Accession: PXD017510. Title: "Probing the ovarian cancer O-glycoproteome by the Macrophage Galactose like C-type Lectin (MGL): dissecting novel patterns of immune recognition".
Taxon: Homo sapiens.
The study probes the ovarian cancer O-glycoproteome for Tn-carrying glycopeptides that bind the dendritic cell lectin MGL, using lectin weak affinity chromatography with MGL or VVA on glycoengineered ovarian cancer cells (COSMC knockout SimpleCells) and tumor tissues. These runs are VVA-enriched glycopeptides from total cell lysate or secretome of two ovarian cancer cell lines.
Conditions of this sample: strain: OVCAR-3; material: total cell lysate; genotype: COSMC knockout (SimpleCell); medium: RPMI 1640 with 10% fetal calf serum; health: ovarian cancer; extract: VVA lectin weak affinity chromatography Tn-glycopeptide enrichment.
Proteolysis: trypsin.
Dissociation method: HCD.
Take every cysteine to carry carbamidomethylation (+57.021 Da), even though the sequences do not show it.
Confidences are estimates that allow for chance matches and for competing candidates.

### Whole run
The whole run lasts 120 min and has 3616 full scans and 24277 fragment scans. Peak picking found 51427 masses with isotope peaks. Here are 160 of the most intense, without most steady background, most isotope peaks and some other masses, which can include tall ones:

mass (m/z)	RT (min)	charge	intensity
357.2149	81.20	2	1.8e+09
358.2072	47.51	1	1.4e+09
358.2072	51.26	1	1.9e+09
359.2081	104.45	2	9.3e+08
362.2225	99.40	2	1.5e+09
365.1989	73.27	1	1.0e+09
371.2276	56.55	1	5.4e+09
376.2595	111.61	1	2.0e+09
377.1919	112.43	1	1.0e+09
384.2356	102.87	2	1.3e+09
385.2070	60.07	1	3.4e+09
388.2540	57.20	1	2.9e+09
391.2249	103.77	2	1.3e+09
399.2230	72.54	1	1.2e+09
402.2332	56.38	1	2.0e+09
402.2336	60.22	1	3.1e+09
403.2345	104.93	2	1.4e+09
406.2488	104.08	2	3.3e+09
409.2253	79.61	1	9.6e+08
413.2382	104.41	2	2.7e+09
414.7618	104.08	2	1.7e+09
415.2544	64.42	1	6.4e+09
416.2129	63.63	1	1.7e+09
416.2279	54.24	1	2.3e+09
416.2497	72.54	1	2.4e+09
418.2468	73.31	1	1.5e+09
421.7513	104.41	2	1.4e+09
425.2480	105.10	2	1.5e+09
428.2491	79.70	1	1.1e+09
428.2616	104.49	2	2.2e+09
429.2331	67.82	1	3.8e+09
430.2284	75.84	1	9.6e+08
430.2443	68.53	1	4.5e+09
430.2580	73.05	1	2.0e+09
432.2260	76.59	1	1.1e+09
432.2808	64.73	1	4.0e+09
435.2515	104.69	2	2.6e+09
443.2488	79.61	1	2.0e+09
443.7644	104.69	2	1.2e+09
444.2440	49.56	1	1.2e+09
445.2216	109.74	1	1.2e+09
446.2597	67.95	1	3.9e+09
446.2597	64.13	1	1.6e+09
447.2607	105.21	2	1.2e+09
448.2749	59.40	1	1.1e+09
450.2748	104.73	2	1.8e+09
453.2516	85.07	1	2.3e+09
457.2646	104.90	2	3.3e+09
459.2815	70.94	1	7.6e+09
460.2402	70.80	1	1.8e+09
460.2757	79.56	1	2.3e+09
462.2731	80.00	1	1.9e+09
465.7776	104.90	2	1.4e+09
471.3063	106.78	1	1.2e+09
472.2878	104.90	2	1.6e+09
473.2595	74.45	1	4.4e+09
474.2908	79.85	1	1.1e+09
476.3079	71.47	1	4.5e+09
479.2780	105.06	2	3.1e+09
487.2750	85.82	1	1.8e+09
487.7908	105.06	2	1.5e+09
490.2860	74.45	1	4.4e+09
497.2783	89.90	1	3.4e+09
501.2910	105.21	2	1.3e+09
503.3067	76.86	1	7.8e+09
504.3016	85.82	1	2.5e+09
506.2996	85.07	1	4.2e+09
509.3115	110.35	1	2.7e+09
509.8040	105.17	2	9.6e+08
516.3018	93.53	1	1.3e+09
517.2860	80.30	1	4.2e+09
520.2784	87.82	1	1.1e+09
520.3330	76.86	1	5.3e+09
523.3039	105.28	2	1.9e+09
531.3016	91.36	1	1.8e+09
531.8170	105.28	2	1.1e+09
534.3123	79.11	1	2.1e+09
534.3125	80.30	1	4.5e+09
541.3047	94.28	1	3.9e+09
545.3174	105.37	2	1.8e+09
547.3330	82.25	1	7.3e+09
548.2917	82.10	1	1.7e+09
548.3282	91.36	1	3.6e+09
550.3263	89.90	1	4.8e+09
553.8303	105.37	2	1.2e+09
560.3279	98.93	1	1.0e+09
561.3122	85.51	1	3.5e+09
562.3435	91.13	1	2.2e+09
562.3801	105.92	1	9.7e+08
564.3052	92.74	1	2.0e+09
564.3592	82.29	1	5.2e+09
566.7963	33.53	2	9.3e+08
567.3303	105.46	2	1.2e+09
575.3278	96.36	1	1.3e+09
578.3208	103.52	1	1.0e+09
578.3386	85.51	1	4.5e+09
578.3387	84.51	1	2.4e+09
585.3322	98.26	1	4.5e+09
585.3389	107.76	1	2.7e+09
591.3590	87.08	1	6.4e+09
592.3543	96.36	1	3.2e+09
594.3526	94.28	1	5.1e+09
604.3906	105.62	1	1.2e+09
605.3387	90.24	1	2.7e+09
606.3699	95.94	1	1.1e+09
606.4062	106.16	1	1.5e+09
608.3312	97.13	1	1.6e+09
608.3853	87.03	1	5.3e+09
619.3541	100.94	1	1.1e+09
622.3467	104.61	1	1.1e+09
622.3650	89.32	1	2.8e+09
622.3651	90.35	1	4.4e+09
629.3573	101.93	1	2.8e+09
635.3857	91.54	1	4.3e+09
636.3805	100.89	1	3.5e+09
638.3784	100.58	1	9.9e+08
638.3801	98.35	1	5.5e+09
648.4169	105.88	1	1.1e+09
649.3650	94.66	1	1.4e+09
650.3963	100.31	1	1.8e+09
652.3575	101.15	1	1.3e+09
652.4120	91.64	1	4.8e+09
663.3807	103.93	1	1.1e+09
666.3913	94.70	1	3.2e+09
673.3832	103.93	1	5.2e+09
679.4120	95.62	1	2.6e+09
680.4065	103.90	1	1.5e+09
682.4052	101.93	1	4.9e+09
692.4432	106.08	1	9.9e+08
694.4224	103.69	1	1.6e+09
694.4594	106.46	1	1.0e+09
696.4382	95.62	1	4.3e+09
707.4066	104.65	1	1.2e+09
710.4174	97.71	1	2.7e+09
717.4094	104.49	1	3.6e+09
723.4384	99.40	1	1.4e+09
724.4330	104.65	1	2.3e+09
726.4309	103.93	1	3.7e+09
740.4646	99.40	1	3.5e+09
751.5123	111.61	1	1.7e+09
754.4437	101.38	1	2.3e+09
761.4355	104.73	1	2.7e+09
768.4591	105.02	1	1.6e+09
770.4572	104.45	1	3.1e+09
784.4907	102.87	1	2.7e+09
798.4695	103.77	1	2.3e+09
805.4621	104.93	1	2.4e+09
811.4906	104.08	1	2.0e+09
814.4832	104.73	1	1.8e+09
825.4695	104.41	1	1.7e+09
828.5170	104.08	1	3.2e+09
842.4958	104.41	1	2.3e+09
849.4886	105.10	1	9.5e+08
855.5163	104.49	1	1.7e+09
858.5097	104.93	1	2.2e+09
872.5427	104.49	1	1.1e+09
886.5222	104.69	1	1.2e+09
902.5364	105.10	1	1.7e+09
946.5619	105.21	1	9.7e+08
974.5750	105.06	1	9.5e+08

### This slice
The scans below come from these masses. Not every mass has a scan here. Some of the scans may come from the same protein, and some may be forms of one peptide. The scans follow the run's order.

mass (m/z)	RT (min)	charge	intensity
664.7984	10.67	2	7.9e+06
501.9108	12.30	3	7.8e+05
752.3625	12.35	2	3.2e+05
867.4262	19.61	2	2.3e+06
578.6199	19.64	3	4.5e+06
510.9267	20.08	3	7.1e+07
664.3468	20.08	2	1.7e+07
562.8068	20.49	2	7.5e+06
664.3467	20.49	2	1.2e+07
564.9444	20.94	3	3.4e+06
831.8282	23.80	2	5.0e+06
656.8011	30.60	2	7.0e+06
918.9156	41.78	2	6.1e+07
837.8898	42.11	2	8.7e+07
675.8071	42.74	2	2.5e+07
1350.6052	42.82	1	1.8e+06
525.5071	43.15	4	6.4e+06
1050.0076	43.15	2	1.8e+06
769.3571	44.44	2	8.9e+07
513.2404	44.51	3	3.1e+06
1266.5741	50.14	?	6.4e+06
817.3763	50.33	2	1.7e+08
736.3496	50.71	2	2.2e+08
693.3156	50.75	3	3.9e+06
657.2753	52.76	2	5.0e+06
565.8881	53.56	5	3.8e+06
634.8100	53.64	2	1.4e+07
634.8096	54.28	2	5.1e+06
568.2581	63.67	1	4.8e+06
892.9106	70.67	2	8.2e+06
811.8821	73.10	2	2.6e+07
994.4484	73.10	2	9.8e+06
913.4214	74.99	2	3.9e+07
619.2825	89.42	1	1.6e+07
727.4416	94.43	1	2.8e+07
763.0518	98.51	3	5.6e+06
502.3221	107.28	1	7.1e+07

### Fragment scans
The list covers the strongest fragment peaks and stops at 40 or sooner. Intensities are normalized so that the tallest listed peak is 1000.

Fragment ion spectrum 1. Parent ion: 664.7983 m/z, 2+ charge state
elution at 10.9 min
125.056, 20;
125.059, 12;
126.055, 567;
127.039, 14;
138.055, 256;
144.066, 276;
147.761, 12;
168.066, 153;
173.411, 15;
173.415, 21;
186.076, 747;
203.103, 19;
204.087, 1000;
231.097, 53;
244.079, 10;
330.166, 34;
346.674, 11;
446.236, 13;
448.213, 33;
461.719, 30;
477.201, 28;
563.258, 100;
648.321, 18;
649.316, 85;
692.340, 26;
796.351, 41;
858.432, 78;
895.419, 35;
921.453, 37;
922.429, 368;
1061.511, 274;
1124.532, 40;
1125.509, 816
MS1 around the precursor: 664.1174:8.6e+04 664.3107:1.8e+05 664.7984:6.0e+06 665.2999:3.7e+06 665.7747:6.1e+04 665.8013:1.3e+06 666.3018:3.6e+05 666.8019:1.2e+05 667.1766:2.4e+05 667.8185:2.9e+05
Assignments: 446.236 y4; 692.340 y6; 346.674 y6²⁺; 231.097 b2; 330.166 b3; 477.201 b4; 203.103 a2; 138.055 ox HexNAc fragment; 144.066 ox HexNAc fragment; 168.066 ox HexNAc-2H2O; 186.076 ox HexNAc-H2O; 204.087 ox HexNAc; 461.719 Y0²⁺; 563.258 Y1²⁺; 922.429 Y0; 1125.509 Y1
Proposed peptides:
- TEVM[Oxidation]PSSR plus O-linked sugar of composition HexNAc2 (+406.159 Da), site not determined, high
Protein: Mucin-16 (MUC16, Q8WXI7)

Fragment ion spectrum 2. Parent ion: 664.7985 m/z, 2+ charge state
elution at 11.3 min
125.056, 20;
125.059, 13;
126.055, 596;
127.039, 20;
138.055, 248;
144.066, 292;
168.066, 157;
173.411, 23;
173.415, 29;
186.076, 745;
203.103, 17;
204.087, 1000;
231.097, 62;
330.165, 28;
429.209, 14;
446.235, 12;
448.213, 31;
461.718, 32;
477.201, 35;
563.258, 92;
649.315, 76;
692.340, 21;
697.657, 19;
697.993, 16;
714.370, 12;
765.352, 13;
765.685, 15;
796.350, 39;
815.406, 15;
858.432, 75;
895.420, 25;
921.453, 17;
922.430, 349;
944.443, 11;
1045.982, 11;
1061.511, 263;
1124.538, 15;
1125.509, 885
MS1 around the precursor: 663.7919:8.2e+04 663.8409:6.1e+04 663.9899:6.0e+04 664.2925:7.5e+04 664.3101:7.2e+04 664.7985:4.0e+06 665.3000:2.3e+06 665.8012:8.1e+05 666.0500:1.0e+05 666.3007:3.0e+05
Assignments: 446.235 y4; 692.340 y6; 231.097 b2; 330.165 b3; 477.201 b4; 429.209 y4-NH3; 203.103 a2; 138.055 ox HexNAc fragment; 144.066 ox HexNAc fragment; 168.066 ox HexNAc-2H2O; 186.076 ox HexNAc-H2O; 204.087 ox HexNAc; 461.718 Y0²⁺; 563.258 Y1²⁺; 922.430 Y0; 1125.509 Y1
Proposed peptides:
- TEVM[Oxidation]PSSR with O-linked sugar of composition HexNAc2 (+406.159 Da); the site is not settled, high
Protein: Mucin-16 (MUC16, Q8WXI7)

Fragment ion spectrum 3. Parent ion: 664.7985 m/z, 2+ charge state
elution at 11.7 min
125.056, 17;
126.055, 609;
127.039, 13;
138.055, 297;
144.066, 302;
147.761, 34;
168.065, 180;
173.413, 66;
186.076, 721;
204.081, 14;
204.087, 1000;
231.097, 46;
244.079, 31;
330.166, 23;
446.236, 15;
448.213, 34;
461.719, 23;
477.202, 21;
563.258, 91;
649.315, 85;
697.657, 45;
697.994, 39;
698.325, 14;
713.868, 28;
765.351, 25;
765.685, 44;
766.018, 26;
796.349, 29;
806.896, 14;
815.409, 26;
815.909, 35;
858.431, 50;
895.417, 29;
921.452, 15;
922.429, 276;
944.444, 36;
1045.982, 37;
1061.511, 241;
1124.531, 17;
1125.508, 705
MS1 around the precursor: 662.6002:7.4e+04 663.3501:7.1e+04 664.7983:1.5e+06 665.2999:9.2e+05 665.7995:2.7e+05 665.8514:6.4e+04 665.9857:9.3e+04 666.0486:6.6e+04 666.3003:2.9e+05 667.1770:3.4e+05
Assignments: 649.315 y4; 796.349 y5; 895.417 y6; 448.213 y6²⁺
Proposed peptides:
- T[HexNAc]EVM[Oxidation]PSS[HexNAc]R, very low
- T[HexNAc]EVM[Oxidation]PS[HexNAc]SR, very low
Protein: Mucin-16 (MUC16, Q8WXI7), if the peptide is right

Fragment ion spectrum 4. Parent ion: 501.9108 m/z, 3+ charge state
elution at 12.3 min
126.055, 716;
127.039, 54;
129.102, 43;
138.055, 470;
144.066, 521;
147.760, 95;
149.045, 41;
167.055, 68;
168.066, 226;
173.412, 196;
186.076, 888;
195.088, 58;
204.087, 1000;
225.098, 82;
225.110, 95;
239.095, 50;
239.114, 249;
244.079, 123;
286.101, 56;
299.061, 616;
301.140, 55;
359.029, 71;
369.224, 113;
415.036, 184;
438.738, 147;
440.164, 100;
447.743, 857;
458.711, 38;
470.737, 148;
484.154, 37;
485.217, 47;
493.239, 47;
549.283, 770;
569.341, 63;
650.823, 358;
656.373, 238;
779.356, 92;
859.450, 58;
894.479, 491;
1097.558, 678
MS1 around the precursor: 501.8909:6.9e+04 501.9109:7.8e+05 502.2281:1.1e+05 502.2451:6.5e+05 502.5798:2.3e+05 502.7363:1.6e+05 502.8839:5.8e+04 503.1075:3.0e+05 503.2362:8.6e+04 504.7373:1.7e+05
Assignments: 369.224 y3; 569.341 y5; 656.373 y6; 239.114 b2; 138.055 ox HexNAc fragment; 144.066 ox HexNAc fragment; 168.066 ox HexNAc-2H2O; 186.076 ox HexNAc-H2O; 204.087 ox HexNAc; 447.743 Y0²⁺; 549.283 Y1²⁺; 894.479 Y0; 1097.558 Y1; 225.098 internal-HS
Proposed peptides:
- THSTVPPR plus O-linked sugar of composition HexNAc3 (+609.238 Da), site not determined, high
Protein: Mucin-16 (MUC16, Q8WXI7)

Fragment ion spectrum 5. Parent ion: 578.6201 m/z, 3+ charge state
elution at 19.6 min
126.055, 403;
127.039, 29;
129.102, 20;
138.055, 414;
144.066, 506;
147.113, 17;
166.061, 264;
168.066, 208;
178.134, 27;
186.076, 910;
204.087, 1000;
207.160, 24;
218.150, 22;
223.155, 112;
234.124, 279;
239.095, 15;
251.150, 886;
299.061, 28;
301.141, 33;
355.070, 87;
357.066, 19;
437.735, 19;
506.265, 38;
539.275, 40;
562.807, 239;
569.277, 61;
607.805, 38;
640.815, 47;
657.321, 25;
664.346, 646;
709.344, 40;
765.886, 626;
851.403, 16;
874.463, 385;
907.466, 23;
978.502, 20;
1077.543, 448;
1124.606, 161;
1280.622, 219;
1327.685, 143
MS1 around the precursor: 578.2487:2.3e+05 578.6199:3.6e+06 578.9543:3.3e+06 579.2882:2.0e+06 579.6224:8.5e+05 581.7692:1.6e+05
Assignments: 147.113 y1; 218.150 y2; 874.463 y9; 437.735 y9²⁺; 506.265 y10²⁺; 251.150 b2; 907.466 b9; 978.502 b10; 129.102 y1-H2O; 223.155 a2; 138.055 ox HexNAc fragment; 144.066 ox HexNAc fragment; 168.066 ox HexNAc-2H2O; 186.076 ox HexNAc-H2O; 204.087 ox HexNAc; 562.807 Y0²⁺; 664.346 Y1²⁺; 1124.606 Y0; 1327.685 Y1
Proposed peptides:
- IHPSSNTAVAK with O-linked sugar of composition HexNAc3 (+609.238 Da); the site is not settled, high
Protein: Mucin-16 (MUC16, Q8WXI7)

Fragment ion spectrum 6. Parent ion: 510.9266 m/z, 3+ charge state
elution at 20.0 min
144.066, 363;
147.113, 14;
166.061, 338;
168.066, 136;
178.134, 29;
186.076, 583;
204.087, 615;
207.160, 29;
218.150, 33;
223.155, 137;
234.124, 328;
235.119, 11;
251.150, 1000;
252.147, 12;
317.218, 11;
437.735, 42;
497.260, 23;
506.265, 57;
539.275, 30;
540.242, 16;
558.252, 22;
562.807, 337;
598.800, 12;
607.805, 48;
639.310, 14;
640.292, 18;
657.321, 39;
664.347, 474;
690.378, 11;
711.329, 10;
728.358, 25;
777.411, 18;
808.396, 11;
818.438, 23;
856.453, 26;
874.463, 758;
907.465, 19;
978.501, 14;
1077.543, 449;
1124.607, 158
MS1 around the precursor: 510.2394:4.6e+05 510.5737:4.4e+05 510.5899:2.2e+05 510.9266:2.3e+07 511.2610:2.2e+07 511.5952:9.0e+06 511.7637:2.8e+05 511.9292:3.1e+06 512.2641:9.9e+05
Assignments: none made
Proposed peptides: unassigned

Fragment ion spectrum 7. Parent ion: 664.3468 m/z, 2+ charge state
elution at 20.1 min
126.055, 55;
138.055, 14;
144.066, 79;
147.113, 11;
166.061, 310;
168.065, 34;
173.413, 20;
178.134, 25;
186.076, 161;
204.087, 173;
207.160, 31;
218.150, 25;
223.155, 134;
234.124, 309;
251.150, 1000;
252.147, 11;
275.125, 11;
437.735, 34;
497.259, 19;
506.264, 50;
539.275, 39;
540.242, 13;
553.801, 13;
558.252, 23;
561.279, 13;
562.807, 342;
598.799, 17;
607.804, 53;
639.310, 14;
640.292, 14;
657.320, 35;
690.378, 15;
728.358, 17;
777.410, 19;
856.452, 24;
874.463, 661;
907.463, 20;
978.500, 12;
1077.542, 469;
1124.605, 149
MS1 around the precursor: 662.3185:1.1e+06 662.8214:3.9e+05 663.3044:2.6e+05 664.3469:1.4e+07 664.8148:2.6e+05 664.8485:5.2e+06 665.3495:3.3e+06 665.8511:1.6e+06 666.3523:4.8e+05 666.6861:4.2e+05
Assignments: 147.113 y1; 218.150 y2; 690.378 y7; 1077.542 y9; 539.275 y9²⁺; 607.804 y10²⁺; 251.150 b2; 598.799 y10-H2O²⁺; 223.155 a2
Proposed peptides:
- IHPS[HexNAc]SNTAVAK, low
Protein: Mucin-16 (MUC16, Q8WXI7), if the peptide is right

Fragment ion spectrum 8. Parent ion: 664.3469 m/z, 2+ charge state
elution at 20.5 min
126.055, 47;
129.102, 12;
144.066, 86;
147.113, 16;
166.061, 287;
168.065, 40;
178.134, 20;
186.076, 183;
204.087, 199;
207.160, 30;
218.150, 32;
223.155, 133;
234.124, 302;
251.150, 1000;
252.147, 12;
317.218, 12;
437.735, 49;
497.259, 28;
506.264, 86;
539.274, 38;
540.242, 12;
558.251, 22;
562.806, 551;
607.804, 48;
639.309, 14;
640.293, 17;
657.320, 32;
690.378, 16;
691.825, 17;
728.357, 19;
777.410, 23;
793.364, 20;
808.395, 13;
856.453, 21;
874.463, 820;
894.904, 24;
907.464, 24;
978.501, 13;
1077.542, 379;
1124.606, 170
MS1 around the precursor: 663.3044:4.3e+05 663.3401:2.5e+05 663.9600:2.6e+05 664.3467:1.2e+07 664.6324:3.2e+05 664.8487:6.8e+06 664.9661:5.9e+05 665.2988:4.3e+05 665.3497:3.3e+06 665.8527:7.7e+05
Assignments: 147.113 y1; 218.150 y2; 317.218 y3; 690.378 y7; 1077.542 y9; 539.274 y9²⁺; 607.804 y10²⁺; 251.150 b2; 129.102 y1-H2O; 223.155 a2
Proposed peptides:
- IHPS[HexNAc]SNTAVAK, low
Protein: Mucin-16 (MUC16, Q8WXI7), if the peptide is right

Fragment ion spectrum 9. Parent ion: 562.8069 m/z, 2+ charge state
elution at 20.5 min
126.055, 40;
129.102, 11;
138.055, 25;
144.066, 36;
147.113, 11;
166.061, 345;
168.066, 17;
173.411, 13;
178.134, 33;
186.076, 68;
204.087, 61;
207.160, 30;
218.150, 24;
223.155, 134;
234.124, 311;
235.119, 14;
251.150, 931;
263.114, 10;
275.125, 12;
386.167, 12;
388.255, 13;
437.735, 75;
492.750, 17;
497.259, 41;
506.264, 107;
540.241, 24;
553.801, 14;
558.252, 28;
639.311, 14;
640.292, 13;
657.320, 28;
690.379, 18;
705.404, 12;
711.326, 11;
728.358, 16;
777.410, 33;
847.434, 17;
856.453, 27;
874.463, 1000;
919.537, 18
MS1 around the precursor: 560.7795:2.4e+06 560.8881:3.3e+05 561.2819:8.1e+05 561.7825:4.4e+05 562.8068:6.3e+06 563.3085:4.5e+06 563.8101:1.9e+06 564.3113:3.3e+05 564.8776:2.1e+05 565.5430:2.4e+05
Assignments: 147.113 y1; 218.150 y2; 388.255 y4; 690.379 y7; 777.410 y8; 874.463 y9; 437.735 y9²⁺; 506.264 y10²⁺; 251.150 b2; 129.102 y1-H2O; 856.453 y9-H2O; 497.259 y10-H2O²⁺; 223.155 a2; 553.801 precursor-H2O²⁺; 235.119 internal-HP; 386.167 internal-PSSN; 558.252 internal-PSSNTA
Proposed peptides:
- IHPSSNTAVAK, very high
Protein: Mucin-16 (MUC16, Q8WXI7)

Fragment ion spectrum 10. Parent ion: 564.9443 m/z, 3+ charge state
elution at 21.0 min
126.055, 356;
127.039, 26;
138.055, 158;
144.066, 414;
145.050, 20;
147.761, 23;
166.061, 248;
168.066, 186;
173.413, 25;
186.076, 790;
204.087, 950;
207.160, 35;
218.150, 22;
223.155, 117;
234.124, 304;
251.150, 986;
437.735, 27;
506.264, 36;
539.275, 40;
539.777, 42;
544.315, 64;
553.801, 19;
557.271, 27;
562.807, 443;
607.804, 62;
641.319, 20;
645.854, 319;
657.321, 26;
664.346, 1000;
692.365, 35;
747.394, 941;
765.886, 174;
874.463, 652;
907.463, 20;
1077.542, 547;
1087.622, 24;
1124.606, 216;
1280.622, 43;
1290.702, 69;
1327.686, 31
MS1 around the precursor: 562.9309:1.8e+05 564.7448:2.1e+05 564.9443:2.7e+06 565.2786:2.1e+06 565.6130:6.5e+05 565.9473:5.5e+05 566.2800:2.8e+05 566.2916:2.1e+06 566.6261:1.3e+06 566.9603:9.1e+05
Assignments: none made
Proposed peptides: none found

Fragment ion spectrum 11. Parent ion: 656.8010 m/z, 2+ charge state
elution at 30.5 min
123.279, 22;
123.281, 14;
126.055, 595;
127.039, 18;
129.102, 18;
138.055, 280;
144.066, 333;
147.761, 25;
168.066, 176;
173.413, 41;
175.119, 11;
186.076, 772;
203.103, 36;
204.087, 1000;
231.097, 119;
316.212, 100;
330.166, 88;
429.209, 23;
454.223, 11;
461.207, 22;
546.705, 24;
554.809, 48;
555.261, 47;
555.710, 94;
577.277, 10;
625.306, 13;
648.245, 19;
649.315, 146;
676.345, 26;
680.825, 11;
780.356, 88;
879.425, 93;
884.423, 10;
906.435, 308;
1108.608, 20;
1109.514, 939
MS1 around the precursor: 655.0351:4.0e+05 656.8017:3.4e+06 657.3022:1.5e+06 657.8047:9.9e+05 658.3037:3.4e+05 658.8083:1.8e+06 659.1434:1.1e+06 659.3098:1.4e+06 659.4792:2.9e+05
Assignments: 175.119 y1; 577.277 y5; 676.345 y6; 231.097 b2; 330.166 b3; 461.207 b4; 429.209 y4-NH3; 203.103 a2; 138.055 ox HexNAc fragment; 144.066 ox HexNAc fragment; 168.066 ox HexNAc-2H2O; 186.076 ox HexNAc-H2O; 204.087 ox HexNAc; 555.261 Y1²⁺; 906.435 Y0; 1109.514 Y1
Proposed peptides:
- TEVMPSSR + O-linked sugar of composition HexNAc2 (+406.159 Da) (site open), high
Protein: Mucin-16 (MUC16, Q8WXI7)

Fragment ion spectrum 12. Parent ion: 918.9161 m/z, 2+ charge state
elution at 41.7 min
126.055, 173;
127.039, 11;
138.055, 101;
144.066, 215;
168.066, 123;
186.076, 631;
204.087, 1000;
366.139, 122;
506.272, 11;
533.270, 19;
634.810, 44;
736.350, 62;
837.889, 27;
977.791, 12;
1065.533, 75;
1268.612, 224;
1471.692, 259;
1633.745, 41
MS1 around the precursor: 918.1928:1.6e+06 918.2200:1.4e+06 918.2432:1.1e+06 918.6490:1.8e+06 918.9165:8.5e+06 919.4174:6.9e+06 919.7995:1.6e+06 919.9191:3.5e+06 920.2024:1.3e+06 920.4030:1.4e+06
Assignments: none made
Proposed peptides: no confident match

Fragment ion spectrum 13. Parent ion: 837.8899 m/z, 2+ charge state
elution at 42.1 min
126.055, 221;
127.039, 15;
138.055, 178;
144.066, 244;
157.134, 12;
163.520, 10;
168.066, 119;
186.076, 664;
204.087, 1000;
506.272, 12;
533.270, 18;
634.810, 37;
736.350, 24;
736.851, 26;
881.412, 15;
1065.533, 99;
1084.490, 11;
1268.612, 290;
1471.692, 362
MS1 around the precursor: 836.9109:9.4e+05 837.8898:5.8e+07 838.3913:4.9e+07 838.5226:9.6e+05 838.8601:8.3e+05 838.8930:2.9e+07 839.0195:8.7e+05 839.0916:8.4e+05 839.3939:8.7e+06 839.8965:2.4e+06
Assignments: none made
Proposed peptides: not identified

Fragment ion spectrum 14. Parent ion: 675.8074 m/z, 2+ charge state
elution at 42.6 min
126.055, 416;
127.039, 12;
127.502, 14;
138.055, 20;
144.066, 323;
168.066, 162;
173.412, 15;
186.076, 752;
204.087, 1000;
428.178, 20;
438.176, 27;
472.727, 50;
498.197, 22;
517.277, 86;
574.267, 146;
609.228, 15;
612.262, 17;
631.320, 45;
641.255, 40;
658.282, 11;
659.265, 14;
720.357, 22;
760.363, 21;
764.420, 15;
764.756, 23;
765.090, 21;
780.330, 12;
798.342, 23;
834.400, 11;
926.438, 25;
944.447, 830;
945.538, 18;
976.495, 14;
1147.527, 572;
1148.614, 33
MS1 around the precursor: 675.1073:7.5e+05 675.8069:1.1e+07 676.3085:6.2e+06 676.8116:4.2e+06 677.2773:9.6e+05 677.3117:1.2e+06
Assignments: none made
Proposed peptides: unknown

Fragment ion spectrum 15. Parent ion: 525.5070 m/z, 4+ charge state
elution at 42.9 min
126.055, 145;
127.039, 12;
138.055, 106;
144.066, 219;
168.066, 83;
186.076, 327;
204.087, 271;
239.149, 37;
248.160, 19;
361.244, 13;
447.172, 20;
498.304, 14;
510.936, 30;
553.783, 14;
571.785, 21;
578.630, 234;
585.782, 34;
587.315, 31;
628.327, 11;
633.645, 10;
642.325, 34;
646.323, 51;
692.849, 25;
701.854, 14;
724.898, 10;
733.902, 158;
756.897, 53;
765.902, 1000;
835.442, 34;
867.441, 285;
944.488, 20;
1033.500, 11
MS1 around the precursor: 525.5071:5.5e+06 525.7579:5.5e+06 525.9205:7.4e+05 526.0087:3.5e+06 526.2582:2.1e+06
Assignments: 248.160 y2; 361.244 y3; 498.304 y4; 944.488 y8; 587.315 b5; 1033.500 b9; 585.782 b10²⁺; 642.325 b11²⁺; 692.849 b12²⁺; 571.785 y10-H2O²⁺; 138.055 ox HexNAc fragment; 144.066 ox HexNAc fragment; 168.066 ox HexNAc-2H2O; 186.076 ox HexNAc-H2O; 204.087 ox HexNAc; 510.936 Y0³⁺; 578.630 Y1³⁺; 765.902 Y0²⁺; 867.441 Y1²⁺
Proposed peptides:
- LTRTDGIM[Oxidation]EHITK with O-linked sugar of composition HexNAc2Hex1 (+568.212 Da) (unlocalised), high
Protein: Mucin-16 (MUC16, Q8WXI7)

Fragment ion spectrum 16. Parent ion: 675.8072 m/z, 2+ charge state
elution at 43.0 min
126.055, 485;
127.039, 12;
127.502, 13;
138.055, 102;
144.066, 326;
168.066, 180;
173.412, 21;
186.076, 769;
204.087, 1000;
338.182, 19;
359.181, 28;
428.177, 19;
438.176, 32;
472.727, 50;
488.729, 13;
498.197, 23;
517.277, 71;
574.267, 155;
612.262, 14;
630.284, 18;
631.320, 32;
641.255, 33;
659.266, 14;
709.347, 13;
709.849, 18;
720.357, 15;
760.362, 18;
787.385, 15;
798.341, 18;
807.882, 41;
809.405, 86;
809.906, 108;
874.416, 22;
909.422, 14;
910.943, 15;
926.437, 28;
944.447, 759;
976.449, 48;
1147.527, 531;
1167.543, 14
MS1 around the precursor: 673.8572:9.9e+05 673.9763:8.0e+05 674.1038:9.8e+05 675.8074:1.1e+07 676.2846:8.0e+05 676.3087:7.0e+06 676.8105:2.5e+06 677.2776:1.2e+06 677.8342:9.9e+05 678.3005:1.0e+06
Assignments: 517.277 y4; 631.320 y5; 760.362 y6; 428.177 b4; 612.262 b6; 798.341 b7; 138.055 ox HexNAc fragment; 144.066 ox HexNAc fragment; 168.066 ox HexNAc-2H2O; 186.076 ox HexNAc-H2O; 204.087 ox HexNAc; 472.727 Y0²⁺; 574.267 Y1²⁺; 944.447 Y0; 1147.527 Y1
Proposed peptides:
- SPENPSWK, carrying O-linked sugar of composition HexNAc2 (+406.159 Da) at an undetermined site, high
Protein: Mucin-16 (MUC16, Q8WXI7)

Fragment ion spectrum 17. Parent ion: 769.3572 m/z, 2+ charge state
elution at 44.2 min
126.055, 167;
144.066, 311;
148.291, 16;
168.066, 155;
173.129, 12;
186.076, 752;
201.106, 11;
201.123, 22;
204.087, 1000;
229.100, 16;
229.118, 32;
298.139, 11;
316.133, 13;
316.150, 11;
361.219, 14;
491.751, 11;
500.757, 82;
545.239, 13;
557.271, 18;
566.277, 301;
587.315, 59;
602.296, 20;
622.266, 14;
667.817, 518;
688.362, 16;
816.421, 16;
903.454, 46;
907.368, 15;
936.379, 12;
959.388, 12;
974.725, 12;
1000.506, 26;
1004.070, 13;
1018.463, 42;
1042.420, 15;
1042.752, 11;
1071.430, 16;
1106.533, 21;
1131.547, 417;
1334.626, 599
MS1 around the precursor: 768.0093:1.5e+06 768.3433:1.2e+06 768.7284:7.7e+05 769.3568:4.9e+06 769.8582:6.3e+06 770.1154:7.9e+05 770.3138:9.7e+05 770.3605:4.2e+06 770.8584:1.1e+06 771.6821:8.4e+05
Assignments: none made
Proposed peptides: not identified

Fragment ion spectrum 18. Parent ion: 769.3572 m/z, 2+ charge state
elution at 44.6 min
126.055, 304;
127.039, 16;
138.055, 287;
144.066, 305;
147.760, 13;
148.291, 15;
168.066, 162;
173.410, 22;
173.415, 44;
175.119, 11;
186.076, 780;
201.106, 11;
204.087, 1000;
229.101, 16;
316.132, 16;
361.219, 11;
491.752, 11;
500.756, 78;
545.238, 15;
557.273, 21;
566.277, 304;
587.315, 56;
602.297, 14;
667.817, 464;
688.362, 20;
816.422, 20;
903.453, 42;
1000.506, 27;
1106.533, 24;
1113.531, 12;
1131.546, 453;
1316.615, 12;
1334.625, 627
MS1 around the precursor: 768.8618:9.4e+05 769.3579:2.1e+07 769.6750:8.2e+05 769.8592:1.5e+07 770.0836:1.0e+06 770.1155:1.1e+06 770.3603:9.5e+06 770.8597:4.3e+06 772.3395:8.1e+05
Assignments: 175.119 y1; 361.219 y3; 587.315 y5; 688.362 y6; 816.422 y8; 903.453 y9; 1000.506 y10; 500.756 y10²⁺; 229.101 b2; 316.132 b3; 545.238 b6; 491.752 y10-H2O²⁺; 201.106 a2; 138.055 ox HexNAc fragment; 144.066 ox HexNAc fragment; 168.066 ox HexNAc-2H2O; 186.076 ox HexNAc-H2O; 204.087 ox HexNAc; 566.277 Y0²⁺; 667.817 Y1²⁺; 1131.546 Y0; 1334.625 Y1
Proposed peptides:
- MPSGATPEVSR and O-linked sugar of composition HexNAc2 (+406.159 Da), position not fixed by the fragments, high
Protein: Mucin-16 (MUC16, Q8WXI7)

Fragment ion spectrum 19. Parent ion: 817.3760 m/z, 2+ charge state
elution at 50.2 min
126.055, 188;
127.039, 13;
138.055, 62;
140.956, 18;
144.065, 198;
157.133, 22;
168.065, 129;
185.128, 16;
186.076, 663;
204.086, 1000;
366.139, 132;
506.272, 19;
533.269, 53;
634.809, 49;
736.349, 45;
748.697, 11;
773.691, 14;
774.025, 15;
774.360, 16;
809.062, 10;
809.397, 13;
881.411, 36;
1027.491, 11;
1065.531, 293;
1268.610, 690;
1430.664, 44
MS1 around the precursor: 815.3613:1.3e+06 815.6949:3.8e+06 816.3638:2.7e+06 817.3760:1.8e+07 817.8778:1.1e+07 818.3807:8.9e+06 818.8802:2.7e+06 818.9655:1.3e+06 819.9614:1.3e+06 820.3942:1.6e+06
Assignments: none made
Proposed peptides: no reliable match

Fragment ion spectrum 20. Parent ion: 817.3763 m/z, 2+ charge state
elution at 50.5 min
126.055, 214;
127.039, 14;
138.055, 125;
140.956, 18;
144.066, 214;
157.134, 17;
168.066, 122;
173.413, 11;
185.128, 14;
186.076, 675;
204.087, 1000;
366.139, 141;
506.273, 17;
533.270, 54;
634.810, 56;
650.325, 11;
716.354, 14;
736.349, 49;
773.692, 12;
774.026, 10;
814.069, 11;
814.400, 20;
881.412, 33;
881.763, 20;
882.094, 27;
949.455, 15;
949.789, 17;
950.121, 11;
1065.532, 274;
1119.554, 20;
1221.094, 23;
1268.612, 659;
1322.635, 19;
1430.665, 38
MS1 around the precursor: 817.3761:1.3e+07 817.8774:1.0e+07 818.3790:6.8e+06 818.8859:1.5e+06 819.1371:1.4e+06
Assignments: none made
Proposed peptides: unknown

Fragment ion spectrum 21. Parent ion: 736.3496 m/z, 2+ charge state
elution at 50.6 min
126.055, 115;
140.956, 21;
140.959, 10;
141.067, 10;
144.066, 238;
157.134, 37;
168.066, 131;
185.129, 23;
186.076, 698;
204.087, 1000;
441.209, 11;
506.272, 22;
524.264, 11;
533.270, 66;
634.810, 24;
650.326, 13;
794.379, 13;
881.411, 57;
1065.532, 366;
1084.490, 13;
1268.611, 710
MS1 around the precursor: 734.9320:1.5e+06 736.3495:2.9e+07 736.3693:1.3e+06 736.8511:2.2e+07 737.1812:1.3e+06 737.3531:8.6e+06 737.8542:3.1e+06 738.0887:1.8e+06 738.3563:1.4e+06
Assignments: 506.272 y4; 650.326 y6; 185.129 b2; 157.134 a2
Proposed peptides:
- AIS[HexNAc]GS[HexNAc]GSPFSR, very low
Protein: Mucin-16 (MUC16, Q8WXI7), if the peptide is right

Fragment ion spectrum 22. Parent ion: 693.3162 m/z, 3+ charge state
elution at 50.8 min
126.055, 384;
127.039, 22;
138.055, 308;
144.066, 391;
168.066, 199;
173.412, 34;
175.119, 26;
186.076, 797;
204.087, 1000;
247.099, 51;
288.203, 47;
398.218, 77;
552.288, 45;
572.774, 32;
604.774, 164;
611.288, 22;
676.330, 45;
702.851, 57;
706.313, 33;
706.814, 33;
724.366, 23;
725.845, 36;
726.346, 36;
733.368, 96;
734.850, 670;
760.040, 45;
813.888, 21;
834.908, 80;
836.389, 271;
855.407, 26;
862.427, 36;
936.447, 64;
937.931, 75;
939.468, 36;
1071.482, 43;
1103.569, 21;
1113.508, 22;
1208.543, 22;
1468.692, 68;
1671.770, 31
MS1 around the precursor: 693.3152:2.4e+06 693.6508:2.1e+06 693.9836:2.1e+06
Assignments: 175.119 y1; 724.366 y6; 855.407 y7; 1071.482 y9; 1208.543 y10; 604.774 y10²⁺; 398.218 b3; 572.774 y10-CH4SO²⁺; 138.055 ox HexNAc fragment; 144.066 ox HexNAc fragment; 168.066 ox HexNAc-2H2O; 186.076 ox HexNAc-H2O; 204.087 ox HexNAc; 734.850 Y0²⁺; 836.389 Y1²⁺; 1468.692 Y0; 1671.770 Y1
Proposed peptides:
- FLHSEMTTLM[Oxidation]SR and O-linked sugar of composition HexNAc3 (+609.238 Da), position not fixed by the fragments, high
Protein: Mucin-16 (MUC16, Q8WXI7)

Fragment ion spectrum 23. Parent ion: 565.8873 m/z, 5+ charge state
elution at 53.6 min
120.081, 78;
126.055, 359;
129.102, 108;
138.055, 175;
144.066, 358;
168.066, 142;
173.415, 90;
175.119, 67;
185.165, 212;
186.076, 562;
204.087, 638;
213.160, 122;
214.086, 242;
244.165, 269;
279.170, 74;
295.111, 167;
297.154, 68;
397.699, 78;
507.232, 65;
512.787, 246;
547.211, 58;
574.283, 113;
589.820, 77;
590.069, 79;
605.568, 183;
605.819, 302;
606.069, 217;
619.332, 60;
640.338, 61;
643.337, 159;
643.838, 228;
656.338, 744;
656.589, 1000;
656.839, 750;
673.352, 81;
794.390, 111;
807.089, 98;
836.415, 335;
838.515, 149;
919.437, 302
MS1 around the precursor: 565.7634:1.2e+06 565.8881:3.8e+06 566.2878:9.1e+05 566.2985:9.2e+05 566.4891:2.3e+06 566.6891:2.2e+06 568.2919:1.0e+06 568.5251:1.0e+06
Assignments: none made
Proposed peptides: unassigned

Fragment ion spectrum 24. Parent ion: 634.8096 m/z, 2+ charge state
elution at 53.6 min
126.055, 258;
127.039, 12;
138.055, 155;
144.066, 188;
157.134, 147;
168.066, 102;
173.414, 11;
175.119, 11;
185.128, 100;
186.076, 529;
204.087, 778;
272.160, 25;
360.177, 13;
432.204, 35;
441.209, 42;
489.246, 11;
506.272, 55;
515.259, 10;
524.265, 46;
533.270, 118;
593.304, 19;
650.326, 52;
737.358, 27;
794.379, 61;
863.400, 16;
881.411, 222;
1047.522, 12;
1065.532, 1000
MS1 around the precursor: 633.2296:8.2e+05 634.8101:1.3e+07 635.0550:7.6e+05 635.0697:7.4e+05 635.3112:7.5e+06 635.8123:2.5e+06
Assignments: 175.119 y1; 506.272 y4; 593.304 y5; 650.326 y6; 737.358 y7; 794.379 y8; 881.411 y9; 441.209 y9²⁺; 185.128 b2; 272.160 b3; 489.246 y4-NH3; 360.177 y7-H2O²⁺; 863.400 y9-H2O; 432.204 y9-H2O²⁺; 157.134 a2; 138.055 ox HexNAc fragment; 144.066 ox HexNAc fragment; 168.066 ox HexNAc-2H2O; 186.076 ox HexNAc-H2O; 204.087 ox HexNAc; 533.270 Y0²⁺; 1065.532 Y0
Proposed peptides:
- AISGSGSPFSR, carrying O-linked sugar of composition HexNAc1 (+203.079 Da) at an undetermined site, high
Protein: Mucin-16 (MUC16, Q8WXI7)

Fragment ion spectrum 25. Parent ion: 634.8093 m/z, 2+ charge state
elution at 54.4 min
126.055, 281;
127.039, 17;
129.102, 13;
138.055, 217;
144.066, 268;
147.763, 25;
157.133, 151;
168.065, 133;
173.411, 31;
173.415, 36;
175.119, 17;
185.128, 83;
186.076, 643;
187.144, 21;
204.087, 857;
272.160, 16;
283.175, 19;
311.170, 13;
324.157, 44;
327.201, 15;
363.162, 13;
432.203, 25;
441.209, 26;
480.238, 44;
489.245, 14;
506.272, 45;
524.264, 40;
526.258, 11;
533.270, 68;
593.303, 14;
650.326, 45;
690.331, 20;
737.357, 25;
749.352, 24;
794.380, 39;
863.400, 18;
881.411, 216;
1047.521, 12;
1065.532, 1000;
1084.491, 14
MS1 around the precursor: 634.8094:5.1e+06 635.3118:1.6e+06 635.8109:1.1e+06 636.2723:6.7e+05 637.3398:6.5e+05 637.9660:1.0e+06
Assignments: 175.119 y1; 506.272 y4; 593.303 y5; 650.326 y6; 737.357 y7; 794.380 y8; 881.411 y9; 441.209 y9²⁺; 185.128 b2; 272.160 b3; 489.245 y4-NH3; 863.400 y9-H2O; 432.203 y9-H2O²⁺; 311.170 b4-H2O; 157.133 a2; 138.055 ox HexNAc fragment; 144.066 ox HexNAc fragment; 168.065 ox HexNAc-2H2O; 186.076 ox HexNAc-H2O; 204.087 ox HexNAc; 533.270 Y0²⁺; 1065.532 Y0
Proposed peptides:
- AISGSGSPFSR plus O-linked sugar of composition HexNAc1 (+203.079 Da), site not determined, high
Protein: Mucin-16 (MUC16, Q8WXI7)

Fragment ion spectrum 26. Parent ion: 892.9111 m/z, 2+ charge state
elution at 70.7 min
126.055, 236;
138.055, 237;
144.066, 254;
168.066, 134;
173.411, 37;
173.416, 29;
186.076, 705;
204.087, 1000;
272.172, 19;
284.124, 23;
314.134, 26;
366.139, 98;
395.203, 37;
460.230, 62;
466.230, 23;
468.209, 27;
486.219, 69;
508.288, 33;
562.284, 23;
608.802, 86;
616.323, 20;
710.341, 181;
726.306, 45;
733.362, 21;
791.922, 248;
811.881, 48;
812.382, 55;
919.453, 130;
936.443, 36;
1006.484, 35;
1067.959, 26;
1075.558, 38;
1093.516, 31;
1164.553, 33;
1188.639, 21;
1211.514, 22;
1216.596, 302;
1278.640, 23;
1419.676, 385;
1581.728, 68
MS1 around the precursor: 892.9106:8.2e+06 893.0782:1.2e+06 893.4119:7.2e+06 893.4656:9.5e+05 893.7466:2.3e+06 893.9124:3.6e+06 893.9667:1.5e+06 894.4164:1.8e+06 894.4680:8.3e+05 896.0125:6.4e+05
Assignments: none made
Proposed peptides: unidentified

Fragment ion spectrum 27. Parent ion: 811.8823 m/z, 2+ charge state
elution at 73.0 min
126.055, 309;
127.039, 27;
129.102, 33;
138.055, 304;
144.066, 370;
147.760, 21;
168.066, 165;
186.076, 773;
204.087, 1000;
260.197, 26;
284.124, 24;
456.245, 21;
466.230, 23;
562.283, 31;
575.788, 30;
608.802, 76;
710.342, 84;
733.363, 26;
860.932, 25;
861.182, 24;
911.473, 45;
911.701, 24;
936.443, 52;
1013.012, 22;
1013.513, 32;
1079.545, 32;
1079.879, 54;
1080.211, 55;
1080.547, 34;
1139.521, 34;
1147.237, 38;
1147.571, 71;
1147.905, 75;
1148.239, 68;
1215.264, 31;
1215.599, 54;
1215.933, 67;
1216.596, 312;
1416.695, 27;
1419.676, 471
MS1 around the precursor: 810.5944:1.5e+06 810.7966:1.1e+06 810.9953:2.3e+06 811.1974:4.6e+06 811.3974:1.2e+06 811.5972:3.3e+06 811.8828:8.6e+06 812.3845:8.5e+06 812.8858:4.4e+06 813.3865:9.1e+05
Assignments: none made
Proposed peptides: no peptide assigned

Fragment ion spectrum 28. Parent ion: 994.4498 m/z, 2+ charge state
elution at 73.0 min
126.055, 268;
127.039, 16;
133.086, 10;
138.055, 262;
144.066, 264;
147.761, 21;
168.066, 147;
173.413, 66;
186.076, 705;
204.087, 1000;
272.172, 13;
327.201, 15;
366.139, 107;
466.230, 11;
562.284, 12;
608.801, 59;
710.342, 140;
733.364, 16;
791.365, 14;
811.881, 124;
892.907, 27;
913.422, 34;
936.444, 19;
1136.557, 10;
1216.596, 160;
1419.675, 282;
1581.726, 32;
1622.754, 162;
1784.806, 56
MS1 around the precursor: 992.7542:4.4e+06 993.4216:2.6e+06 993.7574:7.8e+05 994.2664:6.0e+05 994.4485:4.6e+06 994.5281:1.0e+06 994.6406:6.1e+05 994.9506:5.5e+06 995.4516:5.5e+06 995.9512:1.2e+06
Assignments: none made
Proposed peptides: unidentified

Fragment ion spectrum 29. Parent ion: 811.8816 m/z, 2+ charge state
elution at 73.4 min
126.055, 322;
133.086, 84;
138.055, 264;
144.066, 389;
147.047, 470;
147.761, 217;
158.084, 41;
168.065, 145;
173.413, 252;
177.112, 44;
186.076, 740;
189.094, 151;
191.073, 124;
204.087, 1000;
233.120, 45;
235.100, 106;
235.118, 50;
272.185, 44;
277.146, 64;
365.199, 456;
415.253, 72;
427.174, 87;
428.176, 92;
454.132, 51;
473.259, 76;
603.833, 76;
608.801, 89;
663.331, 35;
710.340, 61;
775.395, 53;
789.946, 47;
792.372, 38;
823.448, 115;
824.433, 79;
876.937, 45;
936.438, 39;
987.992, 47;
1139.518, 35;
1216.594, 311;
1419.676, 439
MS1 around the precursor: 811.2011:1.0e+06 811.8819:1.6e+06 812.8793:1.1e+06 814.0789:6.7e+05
Assignments: none made
Proposed peptides: no confident match

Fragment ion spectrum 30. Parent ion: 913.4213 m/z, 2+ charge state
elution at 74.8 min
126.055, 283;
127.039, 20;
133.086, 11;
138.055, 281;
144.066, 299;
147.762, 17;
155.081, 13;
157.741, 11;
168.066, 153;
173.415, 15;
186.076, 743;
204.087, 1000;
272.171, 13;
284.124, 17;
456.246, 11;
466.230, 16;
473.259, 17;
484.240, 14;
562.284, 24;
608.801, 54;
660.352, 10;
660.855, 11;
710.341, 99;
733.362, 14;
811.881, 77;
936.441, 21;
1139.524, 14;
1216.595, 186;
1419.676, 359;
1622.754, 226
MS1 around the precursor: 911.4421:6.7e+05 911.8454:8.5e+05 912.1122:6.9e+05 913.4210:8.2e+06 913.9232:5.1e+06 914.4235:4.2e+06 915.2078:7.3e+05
Assignments: 272.171 y2; 733.362 y6; 155.081 b2; 284.124 b3; 484.240 b5; 466.230 b5-H2O; 456.246 a5; 138.055 ox HexNAc fragment; 144.066 ox HexNAc fragment; 168.066 ox HexNAc-2H2O; 186.076 ox HexNAc-H2O; 204.087 ox HexNAc; 608.801 Y0²⁺; 710.341 Y1²⁺; 1216.595 Y0; 1419.676 Y1
Proposed peptides:
- GPESLSWTSPR with O-linked sugar of composition HexNAc3 (+609.238 Da); the site is not settled, high
Protein: Mucin-16 (MUC16, Q8WXI7)

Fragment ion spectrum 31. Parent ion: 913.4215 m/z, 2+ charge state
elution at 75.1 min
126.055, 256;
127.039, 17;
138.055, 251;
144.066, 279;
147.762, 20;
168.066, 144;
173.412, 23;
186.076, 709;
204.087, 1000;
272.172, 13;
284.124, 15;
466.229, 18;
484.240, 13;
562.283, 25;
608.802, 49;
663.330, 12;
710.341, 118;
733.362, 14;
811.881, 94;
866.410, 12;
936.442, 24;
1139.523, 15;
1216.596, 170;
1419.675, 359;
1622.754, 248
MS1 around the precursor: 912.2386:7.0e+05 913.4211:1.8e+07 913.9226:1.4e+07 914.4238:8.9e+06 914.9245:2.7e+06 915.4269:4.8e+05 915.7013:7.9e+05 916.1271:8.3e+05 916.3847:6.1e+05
Assignments: none made
Proposed peptides: unknown

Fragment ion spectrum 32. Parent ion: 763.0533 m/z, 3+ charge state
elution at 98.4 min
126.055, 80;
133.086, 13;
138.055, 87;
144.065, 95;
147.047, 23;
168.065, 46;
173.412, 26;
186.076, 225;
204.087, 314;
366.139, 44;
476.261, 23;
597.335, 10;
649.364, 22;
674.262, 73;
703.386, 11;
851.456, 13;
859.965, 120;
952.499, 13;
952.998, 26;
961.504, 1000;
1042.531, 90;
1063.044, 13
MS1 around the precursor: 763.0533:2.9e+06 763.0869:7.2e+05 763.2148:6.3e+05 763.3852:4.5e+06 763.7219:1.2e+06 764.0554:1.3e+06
Assignments: none made
Proposed peptides: no reliable match

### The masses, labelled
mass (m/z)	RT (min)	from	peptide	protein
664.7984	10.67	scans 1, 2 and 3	TEVM[Oxidation]PSSR with O-linked sugar of composition HexNAc2 (+406.159 Da) (unlocalised)	MUC16
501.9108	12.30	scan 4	THSTVPPR with O-linked sugar of composition HexNAc3 (+609.238 Da); the site is not settled	MUC16
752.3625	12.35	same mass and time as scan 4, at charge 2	THSTVPPR with O-linked sugar of composition HexNAc3 (+609.238 Da); the site is not settled	MUC16
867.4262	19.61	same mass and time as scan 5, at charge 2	IHPSSNTAVAK + O-linked sugar of composition HexNAc3 (+609.238 Da) (site open)	MUC16
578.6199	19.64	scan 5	IHPSSNTAVAK + O-linked sugar of composition HexNAc3 (+609.238 Da) (site open)	MUC16
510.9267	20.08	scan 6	unknown	-
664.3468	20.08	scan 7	IHPS[HexNAc]SNTAVAK (only a guess)	MUC16, if the peptide is right
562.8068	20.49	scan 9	IHPSSNTAVAK	MUC16
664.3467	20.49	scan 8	IHPS[HexNAc]SNTAVAK (only a guess)	MUC16, if the peptide is right
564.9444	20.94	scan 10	unknown	-
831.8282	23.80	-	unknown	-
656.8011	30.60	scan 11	TEVMPSSR + O-linked sugar of composition HexNAc2 (+406.159 Da) (site open)	MUC16
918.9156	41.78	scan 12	unknown	-
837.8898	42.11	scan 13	unknown	-
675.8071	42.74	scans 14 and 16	SPENPSWK + O-linked sugar of composition HexNAc2 (+406.159 Da) (site open)	MUC16
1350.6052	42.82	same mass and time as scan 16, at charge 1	SPENPSWK with O-linked sugar of composition HexNAc2 (+406.159 Da) (unlocalised)	MUC16
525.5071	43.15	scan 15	LTRTDGIM[Oxidation]EHITK plus O-linked sugar of composition HexNAc2Hex1 (+568.212 Da), site not determined	MUC16
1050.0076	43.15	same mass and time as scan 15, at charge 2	LTRTDGIM[Oxidation]EHITK, carrying O-linked sugar of composition HexNAc2Hex1 (+568.212 Da) at an undetermined site	MUC16
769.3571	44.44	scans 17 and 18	MPSGATPEVSR plus O-linked sugar of composition HexNAc2 (+406.159 Da), site not determined	MUC16
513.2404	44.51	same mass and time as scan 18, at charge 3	MPSGATPEVSR + O-linked sugar of composition HexNAc2 (+406.159 Da) (site open)	MUC16
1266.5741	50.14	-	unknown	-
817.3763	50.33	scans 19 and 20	unknown	-
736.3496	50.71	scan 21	AIS[HexNAc]GS[HexNAc]GSPFSR (only a guess)	MUC16, if the peptide is right
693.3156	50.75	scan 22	FLHSEMTTLM[Oxidation]SR with O-linked sugar of composition HexNAc3 (+609.238 Da) (unlocalised)	MUC16
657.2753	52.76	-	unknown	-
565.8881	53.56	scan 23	unknown	-
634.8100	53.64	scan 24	AISGSGSPFSR with O-linked sugar of composition HexNAc1 (+203.079 Da); the site is not settled	MUC16
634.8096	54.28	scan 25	AISGSGSPFSR plus O-linked sugar of composition HexNAc1 (+203.079 Da), site not determined	MUC16
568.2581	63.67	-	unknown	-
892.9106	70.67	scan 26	unknown	-
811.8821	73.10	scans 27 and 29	unknown	-
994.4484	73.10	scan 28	unknown	-
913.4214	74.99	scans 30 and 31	GPESLSWTSPR plus O-linked sugar of composition HexNAc3 (+609.238 Da), site not determined	MUC16
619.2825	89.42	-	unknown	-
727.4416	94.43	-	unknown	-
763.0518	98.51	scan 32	unknown	-
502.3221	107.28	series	probably a PEG-type polymer or detergent, in a series 44.026 Da apart in neutral mass	-

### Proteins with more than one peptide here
- Scans 1, 2, 4, 5, 9, 11, 15, 16, 18, 22, 24, 25 and 30: 9 peptides of Mucin-16 (MUC16, Q8WXI7). These scans cover residues 9607-9625, 9709-9719, 9806-9816, 9983-10010, 10297-10307 and 10423-10435 of its 14507 residues. Scans 3, 7, 8 and 21 may belong here too.